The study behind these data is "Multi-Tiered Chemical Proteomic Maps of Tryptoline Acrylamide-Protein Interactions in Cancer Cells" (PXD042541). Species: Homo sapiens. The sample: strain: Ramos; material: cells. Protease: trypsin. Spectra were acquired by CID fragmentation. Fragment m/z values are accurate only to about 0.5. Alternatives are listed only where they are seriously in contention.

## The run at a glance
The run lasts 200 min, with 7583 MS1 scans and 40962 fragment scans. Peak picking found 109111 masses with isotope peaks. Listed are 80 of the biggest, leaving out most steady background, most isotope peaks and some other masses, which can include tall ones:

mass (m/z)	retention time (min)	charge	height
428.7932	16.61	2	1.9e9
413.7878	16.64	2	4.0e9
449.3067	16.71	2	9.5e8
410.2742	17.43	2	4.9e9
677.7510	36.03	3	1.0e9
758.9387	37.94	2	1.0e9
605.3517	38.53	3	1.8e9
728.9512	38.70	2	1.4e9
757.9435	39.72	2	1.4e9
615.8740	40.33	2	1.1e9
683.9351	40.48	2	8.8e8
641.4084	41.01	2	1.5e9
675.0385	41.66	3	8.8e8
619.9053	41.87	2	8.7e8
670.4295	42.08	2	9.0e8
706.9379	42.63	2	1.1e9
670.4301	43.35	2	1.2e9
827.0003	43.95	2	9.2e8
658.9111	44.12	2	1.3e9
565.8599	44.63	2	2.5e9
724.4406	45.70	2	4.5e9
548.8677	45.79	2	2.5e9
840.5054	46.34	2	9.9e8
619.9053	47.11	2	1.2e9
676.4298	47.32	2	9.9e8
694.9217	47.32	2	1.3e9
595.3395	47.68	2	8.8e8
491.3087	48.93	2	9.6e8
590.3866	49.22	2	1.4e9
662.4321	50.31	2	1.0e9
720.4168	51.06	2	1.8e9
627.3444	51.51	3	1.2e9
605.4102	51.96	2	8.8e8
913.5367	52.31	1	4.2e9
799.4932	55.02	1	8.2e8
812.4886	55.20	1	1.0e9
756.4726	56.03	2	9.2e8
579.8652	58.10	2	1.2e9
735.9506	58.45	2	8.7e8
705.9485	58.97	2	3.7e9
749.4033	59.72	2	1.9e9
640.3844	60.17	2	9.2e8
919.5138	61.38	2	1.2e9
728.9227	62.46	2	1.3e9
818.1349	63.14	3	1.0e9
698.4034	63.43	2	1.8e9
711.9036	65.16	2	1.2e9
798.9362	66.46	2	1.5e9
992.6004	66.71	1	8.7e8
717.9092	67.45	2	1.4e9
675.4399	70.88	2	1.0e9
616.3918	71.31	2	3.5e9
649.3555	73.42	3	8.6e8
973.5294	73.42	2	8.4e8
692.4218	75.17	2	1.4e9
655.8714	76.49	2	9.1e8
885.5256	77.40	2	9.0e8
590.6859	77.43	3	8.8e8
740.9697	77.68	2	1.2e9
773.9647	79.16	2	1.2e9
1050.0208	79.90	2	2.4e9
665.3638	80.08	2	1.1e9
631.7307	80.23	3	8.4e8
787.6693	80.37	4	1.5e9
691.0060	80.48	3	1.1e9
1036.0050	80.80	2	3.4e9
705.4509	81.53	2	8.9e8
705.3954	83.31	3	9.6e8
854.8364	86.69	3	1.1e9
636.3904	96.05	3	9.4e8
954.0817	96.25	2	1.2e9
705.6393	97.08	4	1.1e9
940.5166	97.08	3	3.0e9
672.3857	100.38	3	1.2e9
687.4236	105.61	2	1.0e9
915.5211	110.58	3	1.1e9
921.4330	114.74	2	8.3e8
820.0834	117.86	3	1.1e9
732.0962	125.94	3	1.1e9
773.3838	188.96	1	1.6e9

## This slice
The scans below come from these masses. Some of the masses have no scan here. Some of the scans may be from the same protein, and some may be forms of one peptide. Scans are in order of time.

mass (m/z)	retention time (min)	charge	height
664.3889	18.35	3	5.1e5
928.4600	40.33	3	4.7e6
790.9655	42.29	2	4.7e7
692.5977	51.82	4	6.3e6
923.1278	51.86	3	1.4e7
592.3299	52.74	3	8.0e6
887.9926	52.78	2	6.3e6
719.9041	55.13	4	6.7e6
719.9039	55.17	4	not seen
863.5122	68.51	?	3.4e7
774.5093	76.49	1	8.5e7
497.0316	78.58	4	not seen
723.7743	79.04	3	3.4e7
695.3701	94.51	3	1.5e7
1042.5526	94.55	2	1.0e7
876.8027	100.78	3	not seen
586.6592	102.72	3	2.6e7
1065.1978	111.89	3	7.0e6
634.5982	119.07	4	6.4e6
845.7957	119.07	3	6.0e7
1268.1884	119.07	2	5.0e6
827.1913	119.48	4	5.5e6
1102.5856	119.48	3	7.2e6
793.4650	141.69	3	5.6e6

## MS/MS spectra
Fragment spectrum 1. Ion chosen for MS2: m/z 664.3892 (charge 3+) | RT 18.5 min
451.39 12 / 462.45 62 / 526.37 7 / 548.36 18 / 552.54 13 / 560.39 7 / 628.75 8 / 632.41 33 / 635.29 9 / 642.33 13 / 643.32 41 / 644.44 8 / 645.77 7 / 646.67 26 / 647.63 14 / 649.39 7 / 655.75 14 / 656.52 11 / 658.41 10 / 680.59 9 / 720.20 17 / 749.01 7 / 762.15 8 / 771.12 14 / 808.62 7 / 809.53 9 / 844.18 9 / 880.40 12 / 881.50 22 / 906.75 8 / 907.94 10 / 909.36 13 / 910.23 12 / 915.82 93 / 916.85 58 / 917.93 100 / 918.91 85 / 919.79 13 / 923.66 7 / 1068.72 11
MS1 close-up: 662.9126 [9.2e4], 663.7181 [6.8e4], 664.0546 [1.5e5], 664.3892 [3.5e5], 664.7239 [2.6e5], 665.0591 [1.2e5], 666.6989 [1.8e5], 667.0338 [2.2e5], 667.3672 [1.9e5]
First choice: [TMTpro]-AK[TMTpro]DQMEQTK[TMTpro], almost certain, 99%
Protein: Disks large-associated protein 5 (DLGAP5, Q15398)
Identified fragments:
451.39 12 y1 / 462.45 62 b3++ / 526.37 7 ? / 548.36 18 ? / 552.54 13 y2 / 560.39 7 ? / 628.75 8 ? / 632.41 33 ? / 635.29 9 ? / 642.33 13 ? / 643.32 41 ? / 644.44 8 ? / 645.77 7 ? / 646.67 26 ? / 647.63 14 ? / 649.39 7 ? / 655.75 14 ? / 656.52 11 ? / 658.41 10 ? / 680.59 9 y3 / 720.20 17 ? / 749.01 7 ? / 762.15 8 b8-H2O++ / 771.12 14 b8++ / 808.62 7 ? / 809.53 9 y4 / 844.18 9 ? / 880.40 12 ? / 881.50 22 ? / 906.75 8 b3-NH3 / 907.94 10 ? / 909.36 13 ? / 910.23 12 ? / 915.82 93 ? / 916.85 58 ? / 917.93 100 ? / 918.91 85 ? / 919.79 13 ? / 923.66 7 b3 / 1068.72 11 y6

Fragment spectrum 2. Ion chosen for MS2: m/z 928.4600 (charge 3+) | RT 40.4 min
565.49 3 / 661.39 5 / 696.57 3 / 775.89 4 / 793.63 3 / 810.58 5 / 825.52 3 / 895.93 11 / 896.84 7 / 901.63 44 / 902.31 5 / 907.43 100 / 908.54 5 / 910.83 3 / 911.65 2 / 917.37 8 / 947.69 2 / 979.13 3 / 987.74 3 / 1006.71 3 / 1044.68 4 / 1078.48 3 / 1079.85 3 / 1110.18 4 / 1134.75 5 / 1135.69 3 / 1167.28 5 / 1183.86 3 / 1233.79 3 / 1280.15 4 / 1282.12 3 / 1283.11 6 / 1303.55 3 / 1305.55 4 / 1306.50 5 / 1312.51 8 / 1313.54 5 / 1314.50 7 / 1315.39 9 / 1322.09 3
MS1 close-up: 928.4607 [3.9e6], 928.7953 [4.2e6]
First choice: [TMTpro]-LEESGWQVNNNM[Oxidation]NHNMNK[TMTpro], almost certain, 98%
Protein: Disks large-associated protein 5 (DLGAP5, Q15398)
Identified fragments:
565.49 3 y2 / 661.39 5 ? / 696.57 3 y3 / 775.89 4 y10++ / 793.63 3 ? / 810.58 5 y4 / 825.52 3 y11++ / 895.93 11 ? / 896.84 7 ? / 901.63 44 ? / 902.31 5 ? / 907.43 100 ? / 908.54 5 ? / 910.83 3 ? / 911.65 2 ? / 917.37 8 ? / 947.69 2 y5 / 979.13 3 ? / 987.74 3 b14++ / 1006.71 3 b6 / 1044.68 4 ? / 1078.48 3 ? / 1079.85 3 ? / 1110.18 4 ? / 1134.75 5 b7 / 1135.69 3 b7 isotope / 1167.28 5 b17++ / 1183.86 3 y17++ / 1233.79 3 b8 / 1280.15 4 ? / 1282.12 3 ? / 1283.11 6 ? / 1303.55 3 ? / 1305.55 4 ? / 1306.50 5 ? / 1312.51 8 ? / 1313.54 5 ? / 1314.50 7 ? / 1315.39 9 ? / 1322.09 3 ?

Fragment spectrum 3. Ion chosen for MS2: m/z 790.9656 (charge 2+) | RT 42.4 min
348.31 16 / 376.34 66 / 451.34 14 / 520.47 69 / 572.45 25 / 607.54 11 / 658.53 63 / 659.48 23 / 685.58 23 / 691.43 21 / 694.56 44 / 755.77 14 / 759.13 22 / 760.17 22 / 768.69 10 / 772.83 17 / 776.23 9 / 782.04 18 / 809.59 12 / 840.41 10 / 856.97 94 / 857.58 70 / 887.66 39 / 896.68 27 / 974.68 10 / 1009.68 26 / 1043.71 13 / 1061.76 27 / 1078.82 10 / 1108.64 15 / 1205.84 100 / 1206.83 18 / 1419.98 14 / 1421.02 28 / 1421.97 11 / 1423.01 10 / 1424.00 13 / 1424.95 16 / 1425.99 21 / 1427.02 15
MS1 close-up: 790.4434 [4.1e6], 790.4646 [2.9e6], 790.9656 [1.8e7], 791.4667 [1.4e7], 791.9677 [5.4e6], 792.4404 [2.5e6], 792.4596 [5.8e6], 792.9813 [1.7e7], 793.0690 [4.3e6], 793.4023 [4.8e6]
First choice: [TMTpro]-AGSSSSRSLRLR, about even, 40%; alternatively something else, about even, 60%
Protein: E3 ubiquitin-protein ligase UBR5 (UBR5, O95071), if the peptide is right
Identified fragments:
348.31 16 a1 / 376.34 66 b1 / 451.34 14 ? / 520.47 69 b3 / 572.45 25 ? / 607.54 11 b4 / 658.53 63 ? / 659.48 23 ? / 685.58 23 ? / 691.43 21 ? / 694.56 44 b5 / 755.77 14 ? / 759.13 22 ? / 760.17 22 ? / 768.69 10 ? / 772.83 17 ? / 776.23 9 ? / 782.04 18 p-H2O++ / 809.59 12 ? / 840.41 10 ? / 856.97 94 ? / 857.58 70 ? / 887.66 39 y7 / 896.68 27 ? / 974.68 10 y8 / 1009.68 26 ? / 1043.71 13 y9-H2O / 1061.76 27 y9 / 1078.82 10 ? / 1108.64 15 ? / 1205.84 100 y11 / 1206.83 18 y11 isotope / 1419.98 14 ? / 1421.02 28 ? / 1421.97 11 ? / 1423.01 10 ? / 1424.00 13 ? / 1424.95 16 ? / 1425.99 21 ? / 1427.02 15 ?

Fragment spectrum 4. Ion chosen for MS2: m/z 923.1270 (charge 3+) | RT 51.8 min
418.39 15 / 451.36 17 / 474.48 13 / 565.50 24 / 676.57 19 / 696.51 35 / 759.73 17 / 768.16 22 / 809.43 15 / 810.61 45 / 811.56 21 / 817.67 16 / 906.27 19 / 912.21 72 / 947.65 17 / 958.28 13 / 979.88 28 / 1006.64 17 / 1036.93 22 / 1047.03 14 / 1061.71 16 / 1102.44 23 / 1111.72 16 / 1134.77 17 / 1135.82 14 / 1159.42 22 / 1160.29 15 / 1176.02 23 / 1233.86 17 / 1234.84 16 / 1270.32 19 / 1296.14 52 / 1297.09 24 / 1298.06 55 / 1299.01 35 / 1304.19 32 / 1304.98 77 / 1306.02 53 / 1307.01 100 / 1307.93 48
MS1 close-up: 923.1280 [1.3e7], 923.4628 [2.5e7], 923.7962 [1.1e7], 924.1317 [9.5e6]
Relative to scan 2, this peptide measures about 16.00 Da lighter. The peaks in common include that scan's b6, b7, b8, y2, y3, y4 and y5. Shifted by that mass, divided by the ion's charge: scan 2's b14++ to 979.88, b17++ to 1159.42, y10++ to 768.16, y11++ to 817.67, y17++ to 1176.02.
First choice: [TMTpro]-LEESGWQVNNNMNHNMNK[TMTpro], almost certain, 99%
Protein: Disks large-associated protein 5 (DLGAP5, Q15398)
Identified fragments:
418.39 15 b1 / 451.36 17 y1 / 474.48 13 y5++ or y9+++ / 565.50 24 y2 / 676.57 19 b3 / 696.51 35 y3 / 759.73 17 ? / 768.16 22 y10++ / 809.43 15 ? / 810.61 45 y4 / 811.56 21 y4 isotope / 817.67 16 y11++ / 906.27 19 ? / 912.21 72 ? / 947.65 17 y5 / 958.28 13 ? / 979.88 28 b14++ / 1006.64 17 b6 / 1036.93 22 b15++ / 1047.03 14 ? / 1061.71 16 y6 / 1102.44 23 b16++ or y16-H2O++ / 1111.72 16 ? / 1134.77 17 b7 / 1135.82 14 b7 isotope / 1159.42 22 b17++ / 1160.29 15 ? / 1176.02 23 y17++ / 1233.86 17 b8 / 1234.84 16 b8 isotope / 1270.32 19 ? / 1296.14 52 ? / 1297.09 24 ? / 1298.06 55 ? / 1299.01 35 ? / 1304.19 32 ? / 1304.98 77 ? / 1306.02 53 ? / 1307.01 100 ? / 1307.93 48 ?

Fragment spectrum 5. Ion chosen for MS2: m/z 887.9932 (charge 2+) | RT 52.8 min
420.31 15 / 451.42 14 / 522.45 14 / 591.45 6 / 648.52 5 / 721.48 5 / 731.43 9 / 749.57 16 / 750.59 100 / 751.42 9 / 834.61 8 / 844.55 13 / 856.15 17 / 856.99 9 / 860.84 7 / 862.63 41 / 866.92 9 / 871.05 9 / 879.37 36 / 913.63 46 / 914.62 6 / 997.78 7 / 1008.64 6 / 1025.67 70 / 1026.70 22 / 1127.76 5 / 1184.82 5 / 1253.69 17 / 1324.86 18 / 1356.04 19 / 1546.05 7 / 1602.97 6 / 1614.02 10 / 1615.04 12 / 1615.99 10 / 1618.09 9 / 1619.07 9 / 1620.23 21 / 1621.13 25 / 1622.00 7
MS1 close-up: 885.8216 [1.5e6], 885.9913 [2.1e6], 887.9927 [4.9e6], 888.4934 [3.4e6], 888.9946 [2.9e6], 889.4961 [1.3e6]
First choice: [TMTpro]-DGNGTIYPMAK[TMTpro], almost certain, 99%
Protein: E3 ubiquitin-protein ligase UBR5 (UBR5, O95071)
Identified fragments:
420.31 15 b1 / 451.42 14 y1 / 522.45 14 y2 / 591.45 6 b3 / 648.52 5 b4 / 721.48 5 a5 / 731.43 9 b5-H2O / 749.57 16 b5 / 750.59 100 y4 / 751.42 9 y4 isotope / 834.61 8 a6 / 844.55 13 b6-H2O / 856.15 17 ? / 856.99 9 ? / 860.84 7 ? / 862.63 41 b6 / 866.92 9 ? / 871.05 9 ? / 879.37 36 p-H2O++ / 913.63 46 y5 / 914.62 6 y5 isotope / 997.78 7 a7 / 1008.64 6 b7-NH3 / 1025.67 70 b7 / 1026.70 22 y6 / 1127.76 5 y7 / 1184.82 5 y8 / 1253.69 17 b9 / 1324.86 18 b10 / 1356.04 19 y10 / 1546.05 7 ? / 1602.97 6 ? / 1614.02 10 ? / 1615.04 12 ? / 1615.99 10 ? / 1618.09 9 ? / 1619.07 9 ? / 1620.23 21 ? / 1621.13 25 ? / 1622.00 7 ?

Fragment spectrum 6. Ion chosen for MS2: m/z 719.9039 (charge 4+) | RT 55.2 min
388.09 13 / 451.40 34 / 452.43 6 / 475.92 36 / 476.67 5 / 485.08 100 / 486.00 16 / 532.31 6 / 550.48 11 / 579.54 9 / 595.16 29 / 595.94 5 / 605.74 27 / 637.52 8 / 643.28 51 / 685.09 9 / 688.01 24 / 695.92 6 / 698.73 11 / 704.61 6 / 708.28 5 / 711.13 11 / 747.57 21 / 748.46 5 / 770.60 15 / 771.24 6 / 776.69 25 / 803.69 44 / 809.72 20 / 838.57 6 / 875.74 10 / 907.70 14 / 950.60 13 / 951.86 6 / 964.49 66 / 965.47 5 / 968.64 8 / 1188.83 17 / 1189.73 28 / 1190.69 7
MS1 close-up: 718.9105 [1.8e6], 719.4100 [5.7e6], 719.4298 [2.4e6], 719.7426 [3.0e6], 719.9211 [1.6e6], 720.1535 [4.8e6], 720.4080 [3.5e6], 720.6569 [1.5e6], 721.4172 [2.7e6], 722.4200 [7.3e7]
First choice: [TMTpro]-EASFVHGRPQGTLEIPSESVK[TMTpro], almost certain, 99%
Protein: Centrosomal protein of 152 kDa (CEP152, O94986)
Identified fragments:
388.09 13 ? / 451.40 34 y1 / 452.43 6 y1 isotope / 475.92 36 y6++ / 476.67 5 ? / 485.08 100 ? / 486.00 16 ? / 532.31 6 ? / 550.48 11 y2 / 579.54 9 ? / 595.16 29 b8++ / 595.94 5 ? / 605.74 27 b14+++ / 637.52 8 y3 / 643.28 51 b15+++ or b9++ / 685.09 9 ? / 688.01 24 ? / 695.92 6 ? / 698.73 11 ? / 704.61 6 ? / 708.28 5 ? / 711.13 11 ? / 747.57 21 b18+++ / 748.46 5 ? / 770.60 15 ? / 771.24 6 ? / 776.69 25 b19+++ / 803.69 44 ? / 809.72 20 ? / 838.57 6 b5 / 875.74 10 ? / 907.70 14 b14++ / 950.60 13 y6 / 951.86 6 y15++ / 964.49 66 b15++ / 965.47 5 ? / 968.64 8 ? / 1188.83 17 b8 / 1189.73 28 ? / 1190.69 7 ?

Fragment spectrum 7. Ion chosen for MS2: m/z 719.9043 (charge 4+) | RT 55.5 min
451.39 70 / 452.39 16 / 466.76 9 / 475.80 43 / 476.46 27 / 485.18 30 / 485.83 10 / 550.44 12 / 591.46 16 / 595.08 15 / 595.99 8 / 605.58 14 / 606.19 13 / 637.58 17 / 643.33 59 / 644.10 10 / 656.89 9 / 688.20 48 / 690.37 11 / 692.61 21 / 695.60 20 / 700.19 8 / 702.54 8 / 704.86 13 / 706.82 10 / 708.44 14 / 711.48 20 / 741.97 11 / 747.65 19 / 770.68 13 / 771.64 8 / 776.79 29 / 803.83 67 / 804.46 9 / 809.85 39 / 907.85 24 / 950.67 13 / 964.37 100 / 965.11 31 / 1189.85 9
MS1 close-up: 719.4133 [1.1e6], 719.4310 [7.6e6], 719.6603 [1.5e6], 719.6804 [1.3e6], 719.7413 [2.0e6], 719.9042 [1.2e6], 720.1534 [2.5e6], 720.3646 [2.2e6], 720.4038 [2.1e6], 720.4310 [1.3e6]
Same precursor as scan 6 and at about the same time. The peaks in common include that scan's b15++, b18+++, b19+++, y1, y2, y3, y6 and y6++.
First choice: [TMTpro]-EASFVHGRPQGTLEIPSESVK[TMTpro], highly likely, 90%
Protein: Centrosomal protein of 152 kDa (CEP152, O94986)
Identified fragments:
451.39 70 y1 / 452.39 16 y1 isotope / 466.76 9 ? / 475.80 43 y6++ / 476.46 27 ? / 485.18 30 ? / 485.83 10 ? / 550.44 12 y2 / 591.46 16 ? / 595.08 15 b8++ / 595.99 8 ? / 605.58 14 b14+++ / 606.19 13 ? / 637.58 17 y3 / 643.33 59 b15+++ or b9++ / 644.10 10 ? / 656.89 9 ? / 688.20 48 ? / 690.37 11 ? / 692.61 21 ? / 695.60 20 ? / 700.19 8 ? / 702.54 8 ? / 704.86 13 ? / 706.82 10 ? / 708.44 14 ? / 711.48 20 a4 / 741.97 11 ? / 747.65 19 b18+++ / 770.68 13 ? / 771.64 8 ? / 776.79 29 b19+++ / 803.83 67 ? / 804.46 9 ? / 809.85 39 b20+++ / 907.85 24 b14++ / 950.67 13 y6 / 964.37 100 b15++ / 965.11 31 ? / 1189.85 9 ?

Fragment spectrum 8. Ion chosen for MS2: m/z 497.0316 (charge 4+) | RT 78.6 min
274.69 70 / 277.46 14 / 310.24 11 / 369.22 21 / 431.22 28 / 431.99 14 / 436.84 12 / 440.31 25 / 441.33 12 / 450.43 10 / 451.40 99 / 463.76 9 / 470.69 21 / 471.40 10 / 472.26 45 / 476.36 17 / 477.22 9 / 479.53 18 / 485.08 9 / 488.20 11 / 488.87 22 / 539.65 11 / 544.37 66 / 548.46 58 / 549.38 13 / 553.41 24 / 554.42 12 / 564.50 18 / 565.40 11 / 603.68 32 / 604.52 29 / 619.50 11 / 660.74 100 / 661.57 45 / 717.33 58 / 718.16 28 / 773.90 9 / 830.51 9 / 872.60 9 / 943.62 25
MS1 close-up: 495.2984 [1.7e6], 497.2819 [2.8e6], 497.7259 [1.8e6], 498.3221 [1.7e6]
First choice: [TMTpro]-ARVDEAMELIIAHGR, almost certain, 98%
Protein: E3 ubiquitin-protein ligase UBR5 (UBR5, O95071)
Identified fragments:
274.69 70 ? / 277.46 14 y5++ / 310.24 11 ? / 369.22 21 y3 / 431.22 28 ? / 431.99 14 ? / 436.84 12 ? / 440.31 25 y4 / 441.33 12 ? / 450.43 10 ? / 451.40 99 ? / 463.76 9 ? / 470.69 21 ? / 471.40 10 ? / 472.26 45 ? / 476.36 17 ? / 477.22 9 ? / 479.53 18 ? / 485.08 9 ? / 488.20 11 ? / 488.87 22 ? / 539.65 11 b7++ / 544.37 66 ? / 548.46 58 ? / 549.38 13 ? / 553.41 24 y5 / 554.42 12 ? / 564.50 18 ? / 565.40 11 ? / 603.68 32 b8++ or a3 / 604.52 29 ? / 619.50 11 ? / 660.74 100 b9++ / 661.57 45 ? / 717.33 58 b10++ / 718.16 28 ? / 773.90 9 b11++ / 830.51 9 ? / 872.60 9 ? / 943.62 25 ?

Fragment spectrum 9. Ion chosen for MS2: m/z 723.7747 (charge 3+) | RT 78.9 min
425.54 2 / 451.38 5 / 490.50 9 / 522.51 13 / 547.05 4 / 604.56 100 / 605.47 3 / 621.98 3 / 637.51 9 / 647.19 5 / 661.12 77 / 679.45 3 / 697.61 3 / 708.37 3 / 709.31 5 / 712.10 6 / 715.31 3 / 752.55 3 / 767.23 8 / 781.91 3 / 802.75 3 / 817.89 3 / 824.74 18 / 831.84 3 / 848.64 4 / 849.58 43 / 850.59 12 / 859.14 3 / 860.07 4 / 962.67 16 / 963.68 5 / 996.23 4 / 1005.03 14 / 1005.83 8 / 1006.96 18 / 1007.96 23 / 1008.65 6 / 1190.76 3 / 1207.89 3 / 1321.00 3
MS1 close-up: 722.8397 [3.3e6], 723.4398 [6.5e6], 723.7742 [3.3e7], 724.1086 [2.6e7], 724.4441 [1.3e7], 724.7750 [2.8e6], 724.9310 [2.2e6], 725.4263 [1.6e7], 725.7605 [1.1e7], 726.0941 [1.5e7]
First choice: [TMTpro]-K[TMTpro]LELDIPDDAK[TMTpro], almost certain, 99%
Protein: Disks large-associated protein 5 (DLGAP5, Q15398)
Identified fragments:
425.54 2 y5++ / 451.38 5 y1 / 490.50 9 b3++ / 522.51 13 y2 / 547.05 4 b4++ / 604.56 100 b5++ / 605.47 3 ? / 621.98 3 ? / 637.51 9 y3 / 647.19 5 ? / 661.12 77 b6++ / 679.45 3 ? / 697.61 3 ? / 708.37 3 ? / 709.31 5 ? / 712.10 6 ? / 715.31 3 ? / 752.55 3 y4 / 767.23 8 b8++ / 781.91 3 ? / 802.75 3 ? / 817.89 3 ? / 824.74 18 b9++ / 831.84 3 ? / 848.64 4 ? / 849.58 43 y5 / 850.59 12 y5 isotope / 859.14 3 ? / 860.07 4 b10++ / 962.67 16 y6 / 963.68 5 y6 isotope / 996.23 4 ? / 1005.03 14 ? / 1005.83 8 ? / 1006.96 18 ? / 1007.96 23 ? / 1008.65 6 ? / 1190.76 3 y8 / 1207.89 3 b5 / 1321.00 3 b6

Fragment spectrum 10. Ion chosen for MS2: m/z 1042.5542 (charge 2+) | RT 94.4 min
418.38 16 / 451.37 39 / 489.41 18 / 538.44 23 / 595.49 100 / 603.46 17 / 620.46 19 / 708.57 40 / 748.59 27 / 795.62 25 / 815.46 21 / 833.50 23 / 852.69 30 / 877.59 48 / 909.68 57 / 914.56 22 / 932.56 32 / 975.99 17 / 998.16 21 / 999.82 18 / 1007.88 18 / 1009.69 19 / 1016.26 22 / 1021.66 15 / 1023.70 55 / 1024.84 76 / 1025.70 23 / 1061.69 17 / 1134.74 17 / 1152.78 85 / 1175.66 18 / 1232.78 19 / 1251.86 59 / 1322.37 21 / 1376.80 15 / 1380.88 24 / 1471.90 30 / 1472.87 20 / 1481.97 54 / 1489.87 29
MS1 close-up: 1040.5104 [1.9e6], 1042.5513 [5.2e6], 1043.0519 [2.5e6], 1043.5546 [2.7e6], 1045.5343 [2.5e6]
First choice: GADFLVTEVENGGSLGSK[TMTpro], almost certain, 99%
Protein: Pyruvate kinase PKM (PKM, P14618)
Identified fragments:
418.38 16 ? / 451.37 39 y1 / 489.41 18 ? / 538.44 23 y2 / 595.49 100 y3 / 603.46 17 b6 / 620.46 19 ? / 708.57 40 y4 / 748.59 27 ? / 795.62 25 y5 / 815.46 21 b8-H2O / 833.50 23 b8 / 852.69 30 y6 / 877.59 48 ? / 909.68 57 y7 / 914.56 22 b9-H2O / 932.56 32 b9 / 975.99 17 ? / 998.16 21 ? / 999.82 18 ? / 1007.88 18 ? / 1009.69 19 ? / 1016.26 22 ? / 1021.66 15 ? / 1023.70 55 y8 / 1024.84 76 ? / 1025.70 23 ? / 1061.69 17 b10 / 1134.74 17 y9-H2O / 1152.78 85 y9 / 1175.66 18 b11 / 1232.78 19 b12 / 1251.86 59 y10 / 1322.37 21 ? / 1376.80 15 b14 / 1380.88 24 y11 / 1471.90 30 b15-H2O / 1472.87 20 b15-H2O isotope / 1481.97 54 y12 / 1489.87 29 b15

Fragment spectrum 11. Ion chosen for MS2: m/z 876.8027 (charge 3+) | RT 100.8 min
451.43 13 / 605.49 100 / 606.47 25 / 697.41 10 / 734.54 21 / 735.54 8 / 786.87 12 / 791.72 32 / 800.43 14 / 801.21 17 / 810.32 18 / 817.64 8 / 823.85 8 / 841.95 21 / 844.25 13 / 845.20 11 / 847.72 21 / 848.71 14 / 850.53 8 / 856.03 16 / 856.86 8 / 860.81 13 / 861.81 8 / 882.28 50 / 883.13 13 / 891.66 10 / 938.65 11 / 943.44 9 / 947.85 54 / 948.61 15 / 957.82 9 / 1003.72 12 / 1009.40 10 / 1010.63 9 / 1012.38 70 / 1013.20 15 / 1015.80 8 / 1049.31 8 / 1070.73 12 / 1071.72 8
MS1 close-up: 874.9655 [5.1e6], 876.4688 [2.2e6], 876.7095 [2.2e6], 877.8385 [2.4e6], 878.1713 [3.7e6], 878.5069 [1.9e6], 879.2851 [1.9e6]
First choice: [TMTpro]-YQTPYLSEETTYLEPGK[TMTpro] isolated at M+1, almost certain, 99%
Protein: Centrosomal protein of 152 kDa (CEP152, O94986)
Identified fragments:
451.43 13 y1 / 605.49 100 y3 / 606.47 25 y3 isotope / 697.41 10 b3 / 734.54 21 y4 / 735.54 8 y4 isotope / 786.87 12 ? / 791.72 32 ? / 800.43 14 ? / 801.21 17 ? / 810.32 18 ? / 817.64 8 ? / 823.85 8 ? / 841.95 21 ? / 844.25 13 ? / 845.20 11 ? / 847.72 21 y5 / 848.71 14 y5 isotope / 850.53 8 ? / 856.03 16 ? / 856.86 8 ? / 860.81 13 ? / 861.81 8 ? / 882.28 50 b12-H2O++ / 883.13 13 ? / 891.66 10 ? / 938.65 11 b13-H2O++ / 943.44 9 ? / 947.85 54 b13++ / 948.61 15 ? / 957.82 9 ? / 1003.72 12 ? / 1009.40 10 ? / 1010.63 9 y6 / 1012.38 70 b14++ / 1013.20 15 ? / 1015.80 8 ? / 1049.31 8 ? / 1070.73 12 b6 / 1071.72 8 b6 isotope

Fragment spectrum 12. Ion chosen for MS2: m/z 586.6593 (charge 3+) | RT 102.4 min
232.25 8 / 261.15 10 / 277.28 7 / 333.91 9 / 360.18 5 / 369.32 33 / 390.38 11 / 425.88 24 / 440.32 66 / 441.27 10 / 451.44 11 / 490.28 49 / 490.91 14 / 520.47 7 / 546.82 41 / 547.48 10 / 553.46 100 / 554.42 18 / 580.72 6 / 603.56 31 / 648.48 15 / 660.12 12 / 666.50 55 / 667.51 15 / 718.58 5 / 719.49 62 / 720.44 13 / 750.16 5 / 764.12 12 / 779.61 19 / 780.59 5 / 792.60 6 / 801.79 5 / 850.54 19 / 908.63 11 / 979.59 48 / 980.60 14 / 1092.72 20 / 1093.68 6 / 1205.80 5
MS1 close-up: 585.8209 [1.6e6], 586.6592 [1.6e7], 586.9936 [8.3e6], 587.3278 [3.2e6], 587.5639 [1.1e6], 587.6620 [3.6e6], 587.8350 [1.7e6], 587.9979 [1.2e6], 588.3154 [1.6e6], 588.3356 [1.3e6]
Compared with scan 8, this peptide measures about 227.14 Da lighter. Recurring here: scan 8's y3, y4, y5 and y5++. Moved by the same mass, divided by the ion's charge: scan 8's b7++ to 425.88 (b5++ here), b9++ to 546.82 (b7++ here), b10++ to 603.56 (b8++ here), b11++ to 660.12 (b9++ here).
First choice: [TMTpro]-VDEAMELIIAHGR, almost certain, 99%
Protein: E3 ubiquitin-protein ligase UBR5 (UBR5, O95071)
Identified fragments:
232.25 8 y2 / 261.15 10 ? / 277.28 7 y5++ / 333.91 9 y6++ / 360.18 5 ? / 369.32 33 y3 / 390.38 11 y7++ / 425.88 24 b5++ / 440.32 66 y4 / 441.27 10 y4 isotope / 451.44 11 ? / 490.28 49 b6++ / 490.91 14 ? / 520.47 7 y9++ / 546.82 41 b7++ / 547.48 10 ? / 553.46 100 y5 / 554.42 18 y5 isotope / 580.72 6 p-H2O+++ / 603.56 31 b8++ / 648.48 15 b3 / 660.12 12 b9++ / 666.50 55 y6 / 667.51 15 y6 isotope / 718.58 5 ? / 719.49 62 b4 / 720.44 13 b4 isotope / 750.16 5 ? / 764.12 12 b11++ / 779.61 19 y7 / 780.59 5 y7 isotope / 792.60 6 b12++ / 801.79 5 ? / 850.54 19 b5 / 908.63 11 y8 / 979.59 48 b6 / 980.60 14 b6 isotope / 1092.72 20 b7 or y10-H2O / 1093.68 6 ? / 1205.80 5 b8

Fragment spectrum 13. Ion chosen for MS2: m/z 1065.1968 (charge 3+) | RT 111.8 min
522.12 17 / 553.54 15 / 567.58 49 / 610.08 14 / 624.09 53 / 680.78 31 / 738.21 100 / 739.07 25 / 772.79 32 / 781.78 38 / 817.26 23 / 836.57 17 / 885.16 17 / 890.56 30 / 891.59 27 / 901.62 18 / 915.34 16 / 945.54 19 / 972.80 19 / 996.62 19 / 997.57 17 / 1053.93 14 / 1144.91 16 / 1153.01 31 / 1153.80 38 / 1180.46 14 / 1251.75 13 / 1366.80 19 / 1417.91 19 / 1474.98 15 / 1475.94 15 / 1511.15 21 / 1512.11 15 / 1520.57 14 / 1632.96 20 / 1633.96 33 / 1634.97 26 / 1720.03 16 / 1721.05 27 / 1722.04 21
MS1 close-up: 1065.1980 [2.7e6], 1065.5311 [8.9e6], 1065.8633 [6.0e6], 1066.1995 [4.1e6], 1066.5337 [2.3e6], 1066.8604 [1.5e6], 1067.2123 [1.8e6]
First choice: [TMTpro]-SLTTEC[Carbamidomethyl]HLLDSPGLNC[Carbamidomethyl]SNPFTQLER, highly likely, 90%
Protein: Disks large-associated protein 5 (DLGAP5, Q15398)
Identified fragments:
522.12 17 ? / 553.54 15 ? / 567.58 49 b7++ / 610.08 14 ? / 624.09 53 b8++ / 680.78 31 b9++ / 738.21 100 b10++ / 739.07 25 ? / 772.79 32 ? / 781.78 38 b11++ / 817.26 23 y14++ / 836.57 17 b5 / 885.16 17 ? / 890.56 30 y7 / 891.59 27 ? / 901.62 18 ? / 915.34 16 b14++ / 945.54 19 ? / 972.80 19 ? / 996.62 19 b6 / 997.57 17 ? / 1053.93 14 ? / 1144.91 16 ? / 1153.01 31 b18++ / 1153.80 38 ? / 1180.46 14 ? / 1251.75 13 y10 / 1366.80 19 ? / 1417.91 19 ? / 1474.98 15 b10 / 1475.94 15 b10 isotope / 1511.15 21 ? / 1512.11 15 ? / 1520.57 14 ? / 1632.96 20 y14 / 1633.96 33 ? / 1634.97 26 ? / 1720.03 16 y15 / 1721.05 27 ? / 1722.04 21 ?

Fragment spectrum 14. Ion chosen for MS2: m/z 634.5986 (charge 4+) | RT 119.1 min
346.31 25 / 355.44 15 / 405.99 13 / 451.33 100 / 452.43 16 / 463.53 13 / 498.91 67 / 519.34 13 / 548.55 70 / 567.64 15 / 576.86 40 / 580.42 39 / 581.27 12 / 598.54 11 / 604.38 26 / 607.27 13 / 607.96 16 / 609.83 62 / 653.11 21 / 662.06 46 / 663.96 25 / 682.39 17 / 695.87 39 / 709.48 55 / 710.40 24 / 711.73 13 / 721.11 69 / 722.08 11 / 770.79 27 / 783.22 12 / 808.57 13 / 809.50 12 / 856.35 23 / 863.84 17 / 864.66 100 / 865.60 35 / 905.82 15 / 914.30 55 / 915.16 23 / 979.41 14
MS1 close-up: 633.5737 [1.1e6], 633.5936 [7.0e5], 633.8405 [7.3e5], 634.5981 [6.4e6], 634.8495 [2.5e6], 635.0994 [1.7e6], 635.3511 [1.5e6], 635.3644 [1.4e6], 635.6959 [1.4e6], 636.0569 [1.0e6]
First choice: [TMTpro]-LTYQDAVNLQNYVEEK[TMTpro], almost certain, 99%
Protein: E3 ubiquitin-protein ligase UBR5 (UBR5, O95071)
Identified fragments:
346.31 25 ? / 355.44 15 y3++ / 405.99 13 ? / 451.33 100 y1 / 452.43 16 y1 isotope / 463.53 13 ? / 498.91 67 ? / 519.34 13 b2 / 548.55 70 ? / 567.64 15 ? / 576.86 40 ? / 580.42 39 y2 / 581.27 12 y2 isotope / 598.54 11 ? / 604.38 26 ? / 607.27 13 ? / 607.96 16 ? / 609.83 62 ? / 653.11 21 b9-H2O++ / 662.06 46 b9++ / 663.96 25 y8++ / 682.39 17 b3 / 695.87 39 ? / 709.48 55 y3 / 710.40 24 y3 isotope / 711.73 13 ? / 721.11 69 y9++ / 722.08 11 ? / 770.79 27 y10++ / 783.22 12 b11++ / 808.57 13 y4 / 809.50 12 ? / 856.35 23 ? / 863.84 17 y12++ / 864.66 100 b12++ / 865.60 35 ? / 905.82 15 ? / 914.30 55 b13++ / 915.16 23 ? / 979.41 14 ?

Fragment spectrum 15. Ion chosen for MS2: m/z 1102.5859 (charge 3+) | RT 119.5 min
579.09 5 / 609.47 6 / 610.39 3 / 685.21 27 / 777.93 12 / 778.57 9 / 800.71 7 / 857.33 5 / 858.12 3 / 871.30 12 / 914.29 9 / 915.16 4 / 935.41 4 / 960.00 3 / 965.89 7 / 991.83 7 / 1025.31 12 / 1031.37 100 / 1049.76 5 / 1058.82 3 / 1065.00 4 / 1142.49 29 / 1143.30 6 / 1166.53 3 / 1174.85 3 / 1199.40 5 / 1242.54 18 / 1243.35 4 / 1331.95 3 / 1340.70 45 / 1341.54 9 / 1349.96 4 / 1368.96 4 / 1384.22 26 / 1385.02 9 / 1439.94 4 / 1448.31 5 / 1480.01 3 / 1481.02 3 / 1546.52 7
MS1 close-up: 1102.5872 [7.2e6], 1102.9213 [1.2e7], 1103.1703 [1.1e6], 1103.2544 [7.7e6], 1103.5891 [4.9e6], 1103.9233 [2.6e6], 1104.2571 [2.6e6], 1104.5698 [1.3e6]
First choice: NTPVQSPVSLGEDLQWWPDK[TMTpro]DGTK[TMTpro], highly likely, 90%
Protein: E3 ubiquitin-protein ligase UBR5 (UBR5, O95071)
Identified fragments:
579.09 5 y5++ / 609.47 6 y3 / 610.39 3 y3 isotope / 685.21 27 y7++ / 777.93 12 y8++ / 778.57 9 ? / 800.71 7 ? / 857.33 5 ? / 858.12 3 ? / 871.30 12 y9++ / 914.29 9 ? / 915.16 4 ? / 935.41 4 ? / 960.00 3 ? / 965.89 7 ? / 991.83 7 y11++ / 1025.31 12 y22-H2O+++ or y22-NH3+++ / 1031.37 100 y22+++ / 1049.76 5 ? / 1058.82 3 ? / 1065.00 4 ? / 1142.49 29 y14++ / 1143.30 6 ? / 1166.53 3 ? / 1174.85 3 ? / 1199.40 5 ? / 1242.54 18 y16++ / 1243.35 4 ? / 1331.95 3 ? / 1340.70 45 y18++ / 1341.54 9 ? / 1349.96 4 ? / 1368.96 4 ? / 1384.22 26 y19++ / 1385.02 9 ? / 1439.94 4 ? / 1448.31 5 ? / 1480.01 3 ? / 1481.02 3 ? / 1546.52 7 ?

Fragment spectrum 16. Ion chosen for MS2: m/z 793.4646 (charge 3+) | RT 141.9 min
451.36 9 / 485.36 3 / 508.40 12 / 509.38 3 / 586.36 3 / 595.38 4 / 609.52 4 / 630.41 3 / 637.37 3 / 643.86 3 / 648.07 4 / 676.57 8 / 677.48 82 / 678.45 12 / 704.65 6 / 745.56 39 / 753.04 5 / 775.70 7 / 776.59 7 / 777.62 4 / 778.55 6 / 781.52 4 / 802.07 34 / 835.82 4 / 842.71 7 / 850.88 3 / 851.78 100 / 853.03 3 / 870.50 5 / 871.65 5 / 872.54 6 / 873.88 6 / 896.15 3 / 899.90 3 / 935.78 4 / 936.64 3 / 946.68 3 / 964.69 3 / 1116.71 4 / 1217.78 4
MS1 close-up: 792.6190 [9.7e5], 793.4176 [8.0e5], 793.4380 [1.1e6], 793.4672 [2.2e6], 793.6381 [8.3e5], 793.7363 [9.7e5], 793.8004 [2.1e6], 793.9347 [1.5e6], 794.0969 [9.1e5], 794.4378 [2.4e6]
First choice: [TMTpro]-ILVELDETSQGLVPEK[TMTpro], almost certain, 99%
Protein: Disks large-associated protein 5 (DLGAP5, Q15398)
Identified fragments:
451.36 9 y1 / 485.36 3 ? / 508.40 12 ? / 509.38 3 ? / 586.36 3 ? / 595.38 4 ? / 609.52 4 b8++ / 630.41 3 b3 / 637.37 3 ? / 643.86 3 ? / 648.07 4 ? / 676.57 8 ? / 677.48 82 y3 / 678.45 12 y3 isotope / 704.65 6 ? / 745.56 39 b11++ / 753.04 5 ? / 775.70 7 ? / 776.59 7 y4 / 777.62 4 y4 isotope / 778.55 6 ? / 781.52 4 ? / 802.07 34 b12++ / 835.82 4 ? / 842.71 7 ? / 850.88 3 ? / 851.78 100 b13++ / 853.03 3 ? / 870.50 5 ? / 871.65 5 y5-H2O / 872.54 6 ? / 873.88 6 ? / 896.15 3 ? / 899.90 3 ? / 935.78 4 ? / 936.64 3 ? / 946.68 3 y6 / 964.69 3 b15++ / 1116.71 4 b7 / 1217.78 4 b8

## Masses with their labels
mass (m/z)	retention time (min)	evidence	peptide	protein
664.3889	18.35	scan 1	[TMTpro]-AK[TMTpro]DQMEQTK[TMTpro]	DLGAP5
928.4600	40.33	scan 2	[TMTpro]-LEESGWQVNNNM[Oxidation]NHNMNK[TMTpro]	DLGAP5
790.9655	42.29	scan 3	[TMTpro]-AGSSSSRSLRLR (only a guess)	UBR5, if the peptide is right
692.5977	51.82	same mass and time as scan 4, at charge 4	[TMTpro]-LEESGWQVNNNMNHNMNK[TMTpro]	DLGAP5
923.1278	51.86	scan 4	[TMTpro]-LEESGWQVNNNMNHNMNK[TMTpro]	DLGAP5
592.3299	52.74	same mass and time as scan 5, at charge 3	[TMTpro]-DGNGTIYPMAK[TMTpro]	UBR5
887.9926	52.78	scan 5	[TMTpro]-DGNGTIYPMAK[TMTpro]	UBR5
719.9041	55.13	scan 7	[TMTpro]-EASFVHGRPQGTLEIPSESVK[TMTpro]	CEP152
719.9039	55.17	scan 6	[TMTpro]-EASFVHGRPQGTLEIPSESVK[TMTpro]	CEP152
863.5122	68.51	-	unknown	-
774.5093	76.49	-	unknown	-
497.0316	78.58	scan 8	[TMTpro]-ARVDEAMELIIAHGR	UBR5
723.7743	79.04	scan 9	[TMTpro]-K[TMTpro]LELDIPDDAK[TMTpro]	DLGAP5
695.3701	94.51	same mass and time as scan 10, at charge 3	GADFLVTEVENGGSLGSK[TMTpro]	PKM
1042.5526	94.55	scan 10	GADFLVTEVENGGSLGSK[TMTpro]	PKM
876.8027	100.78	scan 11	[TMTpro]-YQTPYLSEETTYLEPGK[TMTpro] isolated at M+1	CEP152
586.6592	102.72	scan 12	[TMTpro]-VDEAMELIIAHGR	UBR5
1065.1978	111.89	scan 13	[TMTpro]-SLTTEC[Carbamidomethyl]HLLDSPGLNC[Carbamidomethyl]SNPFTQLER	DLGAP5
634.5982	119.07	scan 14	[TMTpro]-LTYQDAVNLQNYVEEK[TMTpro]	UBR5
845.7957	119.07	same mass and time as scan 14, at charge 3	[TMTpro]-LTYQDAVNLQNYVEEK[TMTpro]	UBR5
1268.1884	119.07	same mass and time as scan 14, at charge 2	[TMTpro]-LTYQDAVNLQNYVEEK[TMTpro]	UBR5
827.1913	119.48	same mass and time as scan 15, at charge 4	NTPVQSPVSLGEDLQWWPDK[TMTpro]DGTK[TMTpro]	UBR5
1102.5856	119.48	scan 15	NTPVQSPVSLGEDLQWWPDK[TMTpro]DGTK[TMTpro]	UBR5
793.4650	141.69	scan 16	[TMTpro]-ILVELDETSQGLVPEK[TMTpro]	DLGAP5

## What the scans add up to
- Scans 1, 2, 4, 9, 13 and 16: 5 peptides of Disks large-associated protein 5 (DLGAP5, Q15398). These scans cover residues 59-74, 157-165, 454-464, 530-547 and 796-820 of its 846 residues.
- Scans 5, 8, 12, 14 and 15: 5 peptides of E3 ubiquitin-protein ligase UBR5 (UBR5, O95071). These scans cover residues 347-370, 814-824, 1819-1834 and 2440-2454 of its 2799 residues. Scan 3 may belong here too.
- Scans 6, 7 and 11: 2 peptides of Centrosomal protein of 152 kDa (CEP152, O94986). These scans cover residues 1587-1607 and 1635-1651 of its 1710 residues.